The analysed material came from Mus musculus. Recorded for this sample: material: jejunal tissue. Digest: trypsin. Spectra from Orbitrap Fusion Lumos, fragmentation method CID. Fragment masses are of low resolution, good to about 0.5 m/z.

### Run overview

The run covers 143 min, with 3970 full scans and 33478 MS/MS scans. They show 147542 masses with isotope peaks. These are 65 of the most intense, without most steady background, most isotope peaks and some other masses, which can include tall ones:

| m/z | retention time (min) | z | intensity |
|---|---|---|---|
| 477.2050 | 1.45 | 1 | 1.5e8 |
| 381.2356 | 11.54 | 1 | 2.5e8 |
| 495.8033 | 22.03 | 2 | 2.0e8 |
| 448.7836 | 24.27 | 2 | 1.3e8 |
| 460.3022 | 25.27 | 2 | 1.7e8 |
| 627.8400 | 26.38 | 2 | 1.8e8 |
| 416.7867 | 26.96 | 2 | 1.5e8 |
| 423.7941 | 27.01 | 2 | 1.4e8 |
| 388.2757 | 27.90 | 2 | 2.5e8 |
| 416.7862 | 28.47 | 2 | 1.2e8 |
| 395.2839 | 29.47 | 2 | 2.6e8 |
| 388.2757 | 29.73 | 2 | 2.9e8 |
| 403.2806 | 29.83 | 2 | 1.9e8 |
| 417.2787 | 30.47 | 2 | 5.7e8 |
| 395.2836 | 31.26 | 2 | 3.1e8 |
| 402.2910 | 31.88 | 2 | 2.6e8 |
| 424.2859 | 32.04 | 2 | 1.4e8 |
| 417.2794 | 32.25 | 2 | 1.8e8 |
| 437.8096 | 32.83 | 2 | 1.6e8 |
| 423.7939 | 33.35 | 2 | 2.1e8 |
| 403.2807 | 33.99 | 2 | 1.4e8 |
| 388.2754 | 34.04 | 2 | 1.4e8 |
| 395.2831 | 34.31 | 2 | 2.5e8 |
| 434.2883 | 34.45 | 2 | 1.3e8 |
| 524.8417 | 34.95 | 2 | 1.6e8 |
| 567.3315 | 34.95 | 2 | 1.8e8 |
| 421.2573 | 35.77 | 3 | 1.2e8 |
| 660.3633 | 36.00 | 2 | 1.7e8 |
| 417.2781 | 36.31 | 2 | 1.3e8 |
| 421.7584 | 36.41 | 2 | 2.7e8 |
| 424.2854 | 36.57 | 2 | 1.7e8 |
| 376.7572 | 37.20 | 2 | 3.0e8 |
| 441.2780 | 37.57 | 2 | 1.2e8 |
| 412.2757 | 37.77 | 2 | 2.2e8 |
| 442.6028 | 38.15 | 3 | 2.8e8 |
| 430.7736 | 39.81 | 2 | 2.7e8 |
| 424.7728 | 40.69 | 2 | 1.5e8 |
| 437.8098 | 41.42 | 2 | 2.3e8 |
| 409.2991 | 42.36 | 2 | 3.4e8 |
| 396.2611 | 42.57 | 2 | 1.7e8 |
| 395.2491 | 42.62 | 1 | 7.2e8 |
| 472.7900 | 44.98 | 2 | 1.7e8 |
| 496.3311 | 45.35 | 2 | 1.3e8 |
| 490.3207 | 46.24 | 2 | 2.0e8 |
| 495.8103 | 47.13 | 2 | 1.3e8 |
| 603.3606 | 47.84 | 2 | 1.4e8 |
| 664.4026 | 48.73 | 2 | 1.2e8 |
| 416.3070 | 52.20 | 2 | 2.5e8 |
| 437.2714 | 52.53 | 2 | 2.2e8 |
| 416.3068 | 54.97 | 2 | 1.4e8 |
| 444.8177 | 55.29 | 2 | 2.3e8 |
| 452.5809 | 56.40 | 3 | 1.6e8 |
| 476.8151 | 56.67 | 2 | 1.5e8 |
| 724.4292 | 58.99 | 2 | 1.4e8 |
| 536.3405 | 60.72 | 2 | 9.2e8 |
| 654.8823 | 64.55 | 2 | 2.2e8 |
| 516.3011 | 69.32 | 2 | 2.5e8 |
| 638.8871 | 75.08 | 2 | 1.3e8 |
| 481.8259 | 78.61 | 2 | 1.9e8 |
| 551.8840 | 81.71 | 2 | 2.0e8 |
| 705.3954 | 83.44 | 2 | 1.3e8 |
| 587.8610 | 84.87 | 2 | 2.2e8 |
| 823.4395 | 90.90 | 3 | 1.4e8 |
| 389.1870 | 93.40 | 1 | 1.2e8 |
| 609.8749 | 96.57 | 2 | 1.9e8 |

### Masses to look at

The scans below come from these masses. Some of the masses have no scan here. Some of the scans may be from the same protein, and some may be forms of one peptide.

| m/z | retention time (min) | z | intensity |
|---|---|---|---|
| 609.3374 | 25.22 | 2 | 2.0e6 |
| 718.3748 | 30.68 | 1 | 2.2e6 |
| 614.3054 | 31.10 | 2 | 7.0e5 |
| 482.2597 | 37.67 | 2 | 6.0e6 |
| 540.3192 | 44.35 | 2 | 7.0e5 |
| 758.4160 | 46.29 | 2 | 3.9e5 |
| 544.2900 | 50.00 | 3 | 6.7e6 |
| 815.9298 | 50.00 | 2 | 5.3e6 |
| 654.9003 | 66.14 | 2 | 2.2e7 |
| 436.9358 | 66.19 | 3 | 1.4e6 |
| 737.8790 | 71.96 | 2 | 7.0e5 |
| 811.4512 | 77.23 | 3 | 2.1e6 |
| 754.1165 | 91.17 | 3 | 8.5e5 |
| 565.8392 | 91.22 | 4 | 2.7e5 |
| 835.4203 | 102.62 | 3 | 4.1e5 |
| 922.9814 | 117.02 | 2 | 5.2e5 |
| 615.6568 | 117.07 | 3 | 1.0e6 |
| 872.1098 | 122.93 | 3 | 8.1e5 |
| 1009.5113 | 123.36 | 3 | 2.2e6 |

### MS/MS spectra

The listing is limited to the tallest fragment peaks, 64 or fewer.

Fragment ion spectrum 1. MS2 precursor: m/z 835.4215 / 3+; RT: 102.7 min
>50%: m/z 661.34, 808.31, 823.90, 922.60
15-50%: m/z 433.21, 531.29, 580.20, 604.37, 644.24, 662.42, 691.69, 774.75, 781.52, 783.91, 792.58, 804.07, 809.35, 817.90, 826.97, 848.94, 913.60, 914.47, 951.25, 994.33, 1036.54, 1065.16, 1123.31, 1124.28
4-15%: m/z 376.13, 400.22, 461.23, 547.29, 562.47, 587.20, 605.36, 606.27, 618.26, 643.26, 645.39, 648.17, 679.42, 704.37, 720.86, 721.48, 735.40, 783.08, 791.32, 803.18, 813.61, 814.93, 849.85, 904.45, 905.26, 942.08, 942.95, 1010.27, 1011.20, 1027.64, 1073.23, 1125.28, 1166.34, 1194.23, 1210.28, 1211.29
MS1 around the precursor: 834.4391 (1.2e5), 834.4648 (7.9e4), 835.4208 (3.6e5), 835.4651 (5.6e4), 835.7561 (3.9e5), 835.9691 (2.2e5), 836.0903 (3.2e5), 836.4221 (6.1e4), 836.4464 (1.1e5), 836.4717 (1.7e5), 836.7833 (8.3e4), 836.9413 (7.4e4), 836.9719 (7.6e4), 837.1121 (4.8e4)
Labelled peaks: y1 376.13, b2 400.22, y2 433.21, b3 531.29, y3 547.29, y4 604.37, b4 618.26, y5-H2O 643.26, y11++ 648.17, y5 661.34, y5 isotope 662.42, y12++ or b12++ 691.69, b5 781.52, b14++ 792.58, y6 808.31, y6 isotope 809.35, b15++ 848.94, y7-NH3 904.45, b16-H2O++ 913.60, b16++ 922.60, b17-H2O++ 942.08, b17++ 951.25, b8 1010.27, b19-H2O++ 1027.64, y8 1036.54, b20++ 1065.16, y9 or b9 1123.31
Match: (+229.16)-AVMSYGGDLSNGSDLFGGNGK(+229.16)
Est. probability: 0.99
Close rivals: -
Protein: Keratin, type I cytoskeletal 20 (Krt20, Q9D312) (or a close relative)

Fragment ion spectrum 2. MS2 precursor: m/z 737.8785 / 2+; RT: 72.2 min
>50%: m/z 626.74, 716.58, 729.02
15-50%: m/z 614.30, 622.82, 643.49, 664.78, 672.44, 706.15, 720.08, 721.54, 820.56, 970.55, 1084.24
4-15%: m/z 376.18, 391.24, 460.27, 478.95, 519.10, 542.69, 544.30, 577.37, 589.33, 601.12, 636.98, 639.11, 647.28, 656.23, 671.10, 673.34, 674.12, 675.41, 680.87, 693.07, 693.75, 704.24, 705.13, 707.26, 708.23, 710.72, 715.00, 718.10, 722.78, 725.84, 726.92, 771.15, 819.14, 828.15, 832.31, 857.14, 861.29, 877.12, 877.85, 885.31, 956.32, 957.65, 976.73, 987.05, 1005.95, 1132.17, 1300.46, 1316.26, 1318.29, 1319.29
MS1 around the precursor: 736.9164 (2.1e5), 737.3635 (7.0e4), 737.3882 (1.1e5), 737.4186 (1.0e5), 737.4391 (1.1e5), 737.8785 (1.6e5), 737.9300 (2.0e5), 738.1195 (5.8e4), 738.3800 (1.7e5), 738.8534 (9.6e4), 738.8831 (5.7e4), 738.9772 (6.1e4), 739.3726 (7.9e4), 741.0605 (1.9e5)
Labelled peaks: y3 391.24, y4 519.10, b3 544.30, b4 643.49, y6 704.24, p-H2O++ 729.02, y7 832.31, b6 885.31, b7 956.32
Match: (+229.16)-DAQVQNAQC(+57.02)VL
Est. probability: 0.99
Close rivals: -
Protein: Keratin, type I cytoskeletal 20 (Krt20, Q9D312) (or a close relative)

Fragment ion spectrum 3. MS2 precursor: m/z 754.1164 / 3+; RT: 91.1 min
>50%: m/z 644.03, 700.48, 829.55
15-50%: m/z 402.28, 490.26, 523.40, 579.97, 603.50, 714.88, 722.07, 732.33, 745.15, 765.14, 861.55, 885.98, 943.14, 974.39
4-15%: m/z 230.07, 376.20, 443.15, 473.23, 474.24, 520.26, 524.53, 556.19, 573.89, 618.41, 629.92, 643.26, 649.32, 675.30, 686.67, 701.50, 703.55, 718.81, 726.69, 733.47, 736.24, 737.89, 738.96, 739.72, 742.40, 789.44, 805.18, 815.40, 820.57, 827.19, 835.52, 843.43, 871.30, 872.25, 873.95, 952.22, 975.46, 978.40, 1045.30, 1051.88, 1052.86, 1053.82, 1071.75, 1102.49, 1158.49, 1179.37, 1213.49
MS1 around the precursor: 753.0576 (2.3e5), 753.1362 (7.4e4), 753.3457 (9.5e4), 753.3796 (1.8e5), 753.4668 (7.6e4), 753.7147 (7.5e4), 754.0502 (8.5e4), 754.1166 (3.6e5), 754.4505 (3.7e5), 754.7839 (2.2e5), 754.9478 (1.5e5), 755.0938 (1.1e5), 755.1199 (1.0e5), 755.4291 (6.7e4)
Labelled peaks: y1 376.20, b3++ 402.28, y2-NH3 473.23, y2 490.26, b5++ 523.40, b6++ 579.97, y3 603.50, b7++ 644.03, b8++ 700.48, y4 732.33, y4 isotope 733.47, b9++ 765.14, b10++ 829.55, y5-H2O 843.43, y5 861.55, b11++ 885.98, b12++ 943.14, y6 974.39, y6 isotope 975.46, y7 1102.49, b6 1158.49
Match: (+229.16)-K(+229.16)TDLEIQIEELNK(+229.16)
Est. probability: 0.99
Close rivals: -
Protein: Keratin, type I cytoskeletal 20 (Krt20, Q9D312) (or a close relative)

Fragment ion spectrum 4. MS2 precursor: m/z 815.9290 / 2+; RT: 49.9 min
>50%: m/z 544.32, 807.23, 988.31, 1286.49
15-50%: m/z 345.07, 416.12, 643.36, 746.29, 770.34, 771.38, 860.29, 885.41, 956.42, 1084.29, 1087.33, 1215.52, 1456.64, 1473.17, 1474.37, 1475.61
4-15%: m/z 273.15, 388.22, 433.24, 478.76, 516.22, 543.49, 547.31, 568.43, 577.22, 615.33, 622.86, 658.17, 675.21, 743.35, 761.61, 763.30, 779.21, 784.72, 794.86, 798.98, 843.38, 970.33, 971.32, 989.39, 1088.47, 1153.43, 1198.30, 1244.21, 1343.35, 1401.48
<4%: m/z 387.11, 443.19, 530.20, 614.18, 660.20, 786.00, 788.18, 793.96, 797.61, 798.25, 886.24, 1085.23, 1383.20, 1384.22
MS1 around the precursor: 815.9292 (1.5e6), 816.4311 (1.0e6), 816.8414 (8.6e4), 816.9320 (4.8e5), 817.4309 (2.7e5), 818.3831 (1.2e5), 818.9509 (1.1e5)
Compared with scan 2, the neutral mass is about 156.10 Da heavier. Recurring here: scan 2's b4, b6 and b7. Shifted by that mass: scan 2's y3 to 547.31 (y4 here), y4 to 675.21 (y5 here), y6 to 860.29 (y7 here), y7 to 988.31 (y8 here).
Labelled peaks: b1 345.07, y3 387.11, a2 388.22, b2 416.12, a3 516.22, y4-NH3 530.20, b3 or y9++ 544.32, y4 547.31, a4 615.33, b4 643.36, y5-NH3 658.17, y5 675.21, a5 743.35, y6 746.29, b5 771.38, p-H2O++ 807.23, y7-NH3 843.38, y7 860.29, b6 885.41, b6 isotope 886.24, b7 956.42, y8-H2O 970.33, y8-NH3 971.32, y8 988.31, y8 isotope 989.39, b8 1084.29, b8 isotope 1085.23, y9 1087.33, y9 isotope 1088.47, y10 1215.52, y11 1286.49, b10 1343.35, b11 1456.64
Match: (+229.16)-DAQVQNAQC(+57.02)VLR
Est. probability: 0.99
Close rivals: -
Protein: Keratin, type I cytoskeletal 20 (Krt20, Q9D312) (or a close relative)

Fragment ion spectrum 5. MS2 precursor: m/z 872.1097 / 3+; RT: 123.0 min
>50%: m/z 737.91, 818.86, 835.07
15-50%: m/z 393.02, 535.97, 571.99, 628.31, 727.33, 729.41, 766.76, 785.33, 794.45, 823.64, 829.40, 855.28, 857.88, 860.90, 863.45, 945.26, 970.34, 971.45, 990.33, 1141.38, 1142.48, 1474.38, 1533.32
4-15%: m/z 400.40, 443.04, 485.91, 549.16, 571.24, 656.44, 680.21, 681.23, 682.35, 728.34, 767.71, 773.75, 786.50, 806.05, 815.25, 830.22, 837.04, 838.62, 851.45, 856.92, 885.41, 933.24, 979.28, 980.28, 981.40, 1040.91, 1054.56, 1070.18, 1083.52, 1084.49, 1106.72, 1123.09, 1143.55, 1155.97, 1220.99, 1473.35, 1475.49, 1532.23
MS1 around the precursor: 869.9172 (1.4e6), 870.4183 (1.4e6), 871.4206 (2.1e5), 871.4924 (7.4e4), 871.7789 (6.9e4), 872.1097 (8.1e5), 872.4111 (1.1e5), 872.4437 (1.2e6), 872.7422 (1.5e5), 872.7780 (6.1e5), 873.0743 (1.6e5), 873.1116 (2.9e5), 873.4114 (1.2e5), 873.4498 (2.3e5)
Labelled peaks: y4 549.16, b4 656.44, y5 680.21, b5 785.33, b5 isotope 786.50, b14++ 818.86, y8 979.28, b9 1141.38, b21++ 1220.99
Match: (+229.16)-NVNVEVDAAPGLNLGEIMNEMR
Est. probability: 0.80
Close rivals: -
Protein: Keratin, type I cytoskeletal 20 (Krt20, Q9D312) (or a close relative), if the peptide is right

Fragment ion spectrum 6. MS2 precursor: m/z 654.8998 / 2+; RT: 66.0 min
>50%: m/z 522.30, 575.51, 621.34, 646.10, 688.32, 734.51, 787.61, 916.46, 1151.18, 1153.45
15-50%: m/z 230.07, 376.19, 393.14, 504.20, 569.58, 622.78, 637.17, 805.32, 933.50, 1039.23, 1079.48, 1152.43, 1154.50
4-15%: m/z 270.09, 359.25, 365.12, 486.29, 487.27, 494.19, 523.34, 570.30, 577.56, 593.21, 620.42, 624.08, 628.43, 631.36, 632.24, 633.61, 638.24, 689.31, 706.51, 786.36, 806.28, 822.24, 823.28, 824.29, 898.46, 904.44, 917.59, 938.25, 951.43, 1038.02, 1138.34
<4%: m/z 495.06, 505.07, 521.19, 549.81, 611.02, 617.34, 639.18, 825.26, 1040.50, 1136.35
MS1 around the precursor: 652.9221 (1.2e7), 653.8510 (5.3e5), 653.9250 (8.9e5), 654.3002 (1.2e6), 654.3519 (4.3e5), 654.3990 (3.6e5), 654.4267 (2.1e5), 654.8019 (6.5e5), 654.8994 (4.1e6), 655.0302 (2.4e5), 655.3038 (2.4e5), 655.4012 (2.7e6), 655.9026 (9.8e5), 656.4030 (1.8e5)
Labelled peaks: y1-NH3 359.25, a1 365.12, y1 376.19, b1 393.14, y2-H2O 486.29, a2 494.19, y2 504.20, y2 isotope 505.07, b2 522.30, b2 isotope 523.34, y3 575.51, a3 593.21, b3 621.34, p-H2O++ 646.10, y4 688.32, y4 isotope 689.31, b4 734.51, y5 787.61, b5 805.32, b5 isotope 806.28, y6-H2O 898.46, y6 916.46, y6 isotope 917.59, b6 933.50
Match: (+229.16)-YEVLAQK(+229.16)
Est. probability: 0.99
Close rivals: -
Protein: Keratin, type I cytoskeletal 20 (Krt20, Q9D312) (or a close relative)

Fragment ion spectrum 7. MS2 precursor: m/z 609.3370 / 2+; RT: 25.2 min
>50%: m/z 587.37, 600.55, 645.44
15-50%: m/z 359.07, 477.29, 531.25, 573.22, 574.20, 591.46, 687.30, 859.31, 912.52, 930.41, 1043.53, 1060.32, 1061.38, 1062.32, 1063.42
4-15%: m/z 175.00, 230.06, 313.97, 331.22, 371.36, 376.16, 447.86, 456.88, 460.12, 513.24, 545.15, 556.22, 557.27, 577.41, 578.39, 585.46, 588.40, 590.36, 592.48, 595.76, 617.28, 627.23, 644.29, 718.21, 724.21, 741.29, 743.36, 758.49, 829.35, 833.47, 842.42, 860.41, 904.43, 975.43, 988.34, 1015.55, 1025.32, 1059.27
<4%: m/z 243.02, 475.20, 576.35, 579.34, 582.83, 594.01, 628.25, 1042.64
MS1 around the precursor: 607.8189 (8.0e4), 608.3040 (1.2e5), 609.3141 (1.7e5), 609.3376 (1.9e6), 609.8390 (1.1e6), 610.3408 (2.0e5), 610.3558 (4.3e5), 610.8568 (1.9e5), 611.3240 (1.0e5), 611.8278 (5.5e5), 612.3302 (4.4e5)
Labelled peaks: y1 175.00, a1 331.22, b1 359.07, b2 460.12, b3-H2O or y5-NH3 556.22, y5 573.22, b3 574.20, p-H2O++ 600.55, a4 617.28, y6 644.29, b4 645.44, b5-H2O 724.21, y7-NH3 741.29, y7 758.49, b6 829.35, y8-NH3 842.42, y8 859.31, y8 isotope 860.41, b7-H2O 912.52, b7 930.41, a8 1015.55, b8 1043.53
Match: (+229.16)-ETNAPSTIR
Est. probability: 0.99
Close rivals: -
Protein: Keratin, type I cytoskeletal 20 (Krt20, Q9D312) (or a close relative)

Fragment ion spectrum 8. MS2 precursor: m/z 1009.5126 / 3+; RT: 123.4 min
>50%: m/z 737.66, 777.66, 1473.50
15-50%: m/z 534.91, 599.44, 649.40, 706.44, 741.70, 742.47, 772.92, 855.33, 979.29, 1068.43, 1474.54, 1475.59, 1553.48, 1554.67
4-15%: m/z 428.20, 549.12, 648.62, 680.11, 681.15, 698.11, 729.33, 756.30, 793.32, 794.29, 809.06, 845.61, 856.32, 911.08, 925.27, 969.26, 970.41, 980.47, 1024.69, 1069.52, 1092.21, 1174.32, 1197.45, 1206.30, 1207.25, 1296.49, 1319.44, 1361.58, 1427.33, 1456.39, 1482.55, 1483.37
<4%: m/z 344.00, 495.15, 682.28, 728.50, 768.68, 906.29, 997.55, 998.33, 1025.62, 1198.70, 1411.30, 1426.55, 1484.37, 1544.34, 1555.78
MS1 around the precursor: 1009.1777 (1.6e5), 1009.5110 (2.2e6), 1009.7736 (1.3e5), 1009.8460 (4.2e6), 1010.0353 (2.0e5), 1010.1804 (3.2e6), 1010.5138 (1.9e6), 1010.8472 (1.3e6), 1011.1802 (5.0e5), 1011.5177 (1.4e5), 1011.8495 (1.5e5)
Labelled peaks: b8++ 534.91, y4 549.12, b9++ 599.44, y5 680.11, b11++ 706.44, y13++ 737.66, b12++ 741.70, b5 756.30, y14++ 772.92, b13++ 777.66, y6 793.32, b6 855.33, b6 isotope 856.32, y17-H2O++ 906.29, b7 969.26, b7 isotope 970.41, y8 979.29, y8 isotope 980.47, b8 1068.43, b8 isotope 1069.52, y9 1092.21, b9 1197.45, y10 1206.30, y10 isotope 1207.25, y11 1319.44, b24++ 1361.58, b25++ 1426.55, y13 1473.50, y13 isotope 1474.54, b12 1482.55, b12 isotope 1483.37, b13 1553.48, b13 isotope 1554.67
Match: (+229.16)-QLGNNVNVEVDAAPGLNLGEIMNEMR
Est. probability: 0.99
Close rivals: -
Protein: Keratin, type I cytoskeletal 20 (Krt20, Q9D312) (or a close relative)

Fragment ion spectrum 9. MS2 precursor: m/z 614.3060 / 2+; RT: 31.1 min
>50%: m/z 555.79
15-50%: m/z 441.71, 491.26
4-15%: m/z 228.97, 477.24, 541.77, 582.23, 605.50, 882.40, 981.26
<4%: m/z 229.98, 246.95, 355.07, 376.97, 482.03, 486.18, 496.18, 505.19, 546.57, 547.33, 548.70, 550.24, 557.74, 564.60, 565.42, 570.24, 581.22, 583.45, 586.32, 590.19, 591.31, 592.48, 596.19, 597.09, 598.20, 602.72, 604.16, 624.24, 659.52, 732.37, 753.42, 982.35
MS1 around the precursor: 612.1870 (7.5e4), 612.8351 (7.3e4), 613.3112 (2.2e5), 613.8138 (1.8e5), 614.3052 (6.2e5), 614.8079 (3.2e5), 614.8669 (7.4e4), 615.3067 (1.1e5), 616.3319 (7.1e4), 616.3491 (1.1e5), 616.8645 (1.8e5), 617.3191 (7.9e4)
Labelled peaks: y2-H2O 228.97, b5++ 441.71, b6++ 491.26, b2 496.18, b7++ 555.79, a3 596.19, p-H2O++ 605.50, b3 624.24, b4 753.42, b5 882.40, b6 981.26, b6 isotope 982.35
Match: (+229.16)-EHQEEVEV
Est. probability: 0.99
Close rivals: -
Protein: Keratin, type I cytoskeletal 20 (Krt20, Q9D312) (or a close relative)

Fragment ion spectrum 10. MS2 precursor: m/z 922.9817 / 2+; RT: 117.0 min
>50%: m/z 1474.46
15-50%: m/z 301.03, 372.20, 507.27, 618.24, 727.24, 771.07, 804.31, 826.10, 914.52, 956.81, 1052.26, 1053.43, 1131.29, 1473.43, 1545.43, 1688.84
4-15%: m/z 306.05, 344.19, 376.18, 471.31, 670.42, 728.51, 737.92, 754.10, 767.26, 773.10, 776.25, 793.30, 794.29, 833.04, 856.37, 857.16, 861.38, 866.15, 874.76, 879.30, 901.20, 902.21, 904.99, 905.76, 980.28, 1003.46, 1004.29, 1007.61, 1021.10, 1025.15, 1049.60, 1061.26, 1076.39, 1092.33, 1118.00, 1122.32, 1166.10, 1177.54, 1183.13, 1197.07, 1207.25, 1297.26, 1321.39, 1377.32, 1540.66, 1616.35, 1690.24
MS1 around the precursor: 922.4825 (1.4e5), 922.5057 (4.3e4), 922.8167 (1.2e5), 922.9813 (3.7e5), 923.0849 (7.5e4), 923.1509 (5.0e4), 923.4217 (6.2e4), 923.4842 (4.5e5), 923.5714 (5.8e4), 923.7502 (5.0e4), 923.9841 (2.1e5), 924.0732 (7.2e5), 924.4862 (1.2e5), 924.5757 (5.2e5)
Compared with scan 8, the neutral mass is about 1181.57 Da lighter. Shared peaks include that scan's y6, y9, y13 and y14++. Shifted by that mass: that scan's b12 to 301.03 (b1 here), b13 to 372.20 (b2 here).
Labelled peaks: b1 301.03, y2 306.05, a2 344.19, b2 372.20, y14++ 773.10, y6-NH3 776.25, y6 793.30, y6 isotope 794.29, b9 1052.26, y9 1092.33, y13 1473.43
Match: (+229.16)-AAPGLNLGEIMNEMR
Est. probability: 0.99
Close rivals: -
Protein: Keratin, type I cytoskeletal 20 (Krt20, Q9D312) (or a close relative)

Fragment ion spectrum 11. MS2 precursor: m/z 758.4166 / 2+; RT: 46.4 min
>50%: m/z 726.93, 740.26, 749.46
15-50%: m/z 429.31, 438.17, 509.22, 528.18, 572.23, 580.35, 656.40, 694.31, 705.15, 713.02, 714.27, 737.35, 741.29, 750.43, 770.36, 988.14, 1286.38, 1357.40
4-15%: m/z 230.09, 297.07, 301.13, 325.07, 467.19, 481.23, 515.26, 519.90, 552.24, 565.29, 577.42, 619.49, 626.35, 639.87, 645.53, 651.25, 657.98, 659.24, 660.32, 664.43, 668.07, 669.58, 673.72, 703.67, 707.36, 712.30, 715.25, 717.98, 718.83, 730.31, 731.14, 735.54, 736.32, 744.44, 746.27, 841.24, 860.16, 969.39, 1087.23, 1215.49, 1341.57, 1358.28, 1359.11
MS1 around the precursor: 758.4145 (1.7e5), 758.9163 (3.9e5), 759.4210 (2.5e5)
Relative to scan 4, this peptide measures about 115.02 Da lighter. Recurring here: that scan's y6, y7, y9 and y10. Shifted by that mass: scan 4's b2 to 301.13 (b1 here), b4 to 528.18 (b3 here), b5 to 656.40 (b4 here), b6 to 770.36 (b5 here), b7 to 841.24 (b6 here).
Labelled peaks: b1 301.13, b2 429.31, b3 528.18, b4 656.40, y6 746.27, p-H2O++ 749.46, b5 770.36, b6 841.24, y7 860.16, b7 969.39, y9 1087.23, y10 1215.49, b10 1341.57
Match: (+229.16)-AQVQNAQC(+57.02)VLR
Est. probability: 0.99
Close rivals: -
Protein: Keratin, type I cytoskeletal 20 (Krt20, Q9D312) (or a close relative)

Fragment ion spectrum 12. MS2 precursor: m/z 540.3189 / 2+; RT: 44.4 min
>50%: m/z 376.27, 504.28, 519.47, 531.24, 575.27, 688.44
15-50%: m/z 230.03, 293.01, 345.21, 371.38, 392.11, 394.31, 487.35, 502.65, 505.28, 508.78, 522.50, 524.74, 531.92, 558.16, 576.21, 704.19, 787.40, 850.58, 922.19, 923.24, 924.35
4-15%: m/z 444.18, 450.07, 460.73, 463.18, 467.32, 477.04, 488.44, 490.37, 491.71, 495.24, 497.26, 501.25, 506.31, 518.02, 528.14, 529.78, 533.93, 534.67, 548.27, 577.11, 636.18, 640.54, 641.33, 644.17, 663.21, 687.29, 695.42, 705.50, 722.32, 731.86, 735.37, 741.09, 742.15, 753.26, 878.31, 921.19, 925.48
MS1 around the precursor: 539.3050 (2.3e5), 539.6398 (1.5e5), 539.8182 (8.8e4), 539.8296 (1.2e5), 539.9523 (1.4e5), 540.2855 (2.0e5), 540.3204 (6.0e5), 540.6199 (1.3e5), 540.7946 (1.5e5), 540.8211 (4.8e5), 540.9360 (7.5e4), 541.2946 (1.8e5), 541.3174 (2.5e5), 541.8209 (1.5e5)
Relative to scan 6, the neutral mass is about 229.16 Da lighter. The peaks in common include that scan's y1, y2, y3, y4 and y5. Shifted by that mass: scan 6's b2 to 293.01, b3 to 392.11, b6 to 704.19.
Labelled peaks: b2 293.01, y1 376.27, b3 392.11, y5++ 394.31, y2 504.28, p-H2O++ 531.24, a5 548.27, y3 575.27, b6-NH3 687.29, y4 688.44, b6 704.19, y5 787.40
Match: YEVLAQK(+229.16)
Est. probability: 0.98
Close rivals: -
Protein: Keratin, type I cytoskeletal 20 (Krt20, Q9D312) (or a close relative)

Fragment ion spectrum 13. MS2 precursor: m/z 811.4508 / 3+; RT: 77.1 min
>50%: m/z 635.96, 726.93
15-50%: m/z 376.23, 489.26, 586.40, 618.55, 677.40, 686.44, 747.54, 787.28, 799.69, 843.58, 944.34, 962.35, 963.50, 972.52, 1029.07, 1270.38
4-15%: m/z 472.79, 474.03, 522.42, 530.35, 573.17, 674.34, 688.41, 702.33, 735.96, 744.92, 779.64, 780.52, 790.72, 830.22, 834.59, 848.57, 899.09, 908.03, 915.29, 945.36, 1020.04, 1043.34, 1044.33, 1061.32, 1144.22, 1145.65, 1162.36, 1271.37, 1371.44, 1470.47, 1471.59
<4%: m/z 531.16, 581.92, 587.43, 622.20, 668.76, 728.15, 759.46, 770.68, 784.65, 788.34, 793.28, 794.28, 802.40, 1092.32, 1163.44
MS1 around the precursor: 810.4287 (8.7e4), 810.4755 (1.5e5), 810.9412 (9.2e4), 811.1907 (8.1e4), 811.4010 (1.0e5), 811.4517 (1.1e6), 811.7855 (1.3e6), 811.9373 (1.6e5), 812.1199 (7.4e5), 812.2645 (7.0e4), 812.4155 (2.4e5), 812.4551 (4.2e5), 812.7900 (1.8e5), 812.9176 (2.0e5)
Labelled peaks: y1 376.23, y2 489.26, b3 573.17, y8++ 581.92, b8++ 586.40, y3 618.55, b9++ 635.96, b4 674.34, b10-H2O++ 677.40, b10++ or y10-H2O++ 686.44, b11-H2O++ 726.93, b11++ 735.96, y4 747.54, y11++ 759.46, b5 787.28, b5 isotope 788.34, b13++ 843.58, y5 848.57, b14++ 908.03, b6 915.29, y6-H2O 944.34, y6-H2O isotope 945.36, y6 962.35, y6 isotope 963.50, b15++ 972.52, b16-H2O++ 1020.04, b16++ 1029.07, b7 1043.34, y7 1061.32, y8 1162.36, y8 isotope 1163.44, b9 1270.38, b9 isotope 1271.37, b11 1470.47, b11 isotope 1471.59
Match: (+229.16)-QSQTLQQQVTVNTEELK(+229.16)
Est. probability: 0.99
Close rivals: -
Protein: Keratin, type I cytoskeletal 20 (Krt20, Q9D312) (or a close relative)

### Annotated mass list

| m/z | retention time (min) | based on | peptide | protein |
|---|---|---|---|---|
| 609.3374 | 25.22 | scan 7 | (+229.16)-ETNAPSTIR | Krt20 (or a close relative) |
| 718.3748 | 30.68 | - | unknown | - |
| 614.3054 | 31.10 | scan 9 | (+229.16)-EHQEEVEV | Krt20 (or a close relative) |
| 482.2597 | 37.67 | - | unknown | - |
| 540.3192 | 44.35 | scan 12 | YEVLAQK(+229.16) | Krt20 (or a close relative) |
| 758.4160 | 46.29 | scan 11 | (+229.16)-AQVQNAQC(+57.02)VLR | Krt20 (or a close relative) |
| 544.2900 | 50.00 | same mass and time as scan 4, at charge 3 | (+229.16)-DAQVQNAQC(+57.02)VLR | Krt20 (or a close relative) |
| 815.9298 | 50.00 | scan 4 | (+229.16)-DAQVQNAQC(+57.02)VLR | Krt20 (or a close relative) |
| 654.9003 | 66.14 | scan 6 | (+229.16)-YEVLAQK(+229.16) | Krt20 (or a close relative) |
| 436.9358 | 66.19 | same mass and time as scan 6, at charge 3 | (+229.16)-YEVLAQK(+229.16) | Krt20 (or a close relative) |
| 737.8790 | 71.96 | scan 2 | (+229.16)-DAQVQNAQC(+57.02)VL | Krt20 (or a close relative) |
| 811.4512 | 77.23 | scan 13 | (+229.16)-QSQTLQQQVTVNTEELK(+229.16) | Krt20 (or a close relative) |
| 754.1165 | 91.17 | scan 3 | (+229.16)-K(+229.16)TDLEIQIEELNK(+229.16) | Krt20 (or a close relative) |
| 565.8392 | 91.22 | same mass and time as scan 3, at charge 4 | (+229.16)-K(+229.16)TDLEIQIEELNK(+229.16) | Krt20 (or a close relative) |
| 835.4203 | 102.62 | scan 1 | (+229.16)-AVMSYGGDLSNGSDLFGGNGK(+229.16) | Krt20 (or a close relative) |
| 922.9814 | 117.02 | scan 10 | (+229.16)-AAPGLNLGEIMNEMR | Krt20 (or a close relative) |
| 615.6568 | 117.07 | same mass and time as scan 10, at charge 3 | (+229.16)-AAPGLNLGEIMNEMR | Krt20 (or a close relative) |
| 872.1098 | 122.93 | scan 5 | (+229.16)-NVNVEVDAAPGLNLGEIMNEMR (uncertain) | Krt20 (or a close relative), if the peptide is right |
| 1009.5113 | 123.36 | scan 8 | (+229.16)-QLGNNVNVEVDAAPGLNLGEIMNEMR | Krt20 (or a close relative) |

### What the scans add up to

- Scans 1, 2, 3, 4, 6, 7, 8, 9, 10, 11, 12 and 13: 11 peptides of Keratin, type I cytoskeletal 20 (Krt20, Q9D312). These scans cover residues 58-78, 114-122, 140-151, 194-206, 214-221, 225-250, 253-259 and 271-287 of its 431 residues. Scan 5 may belong here too.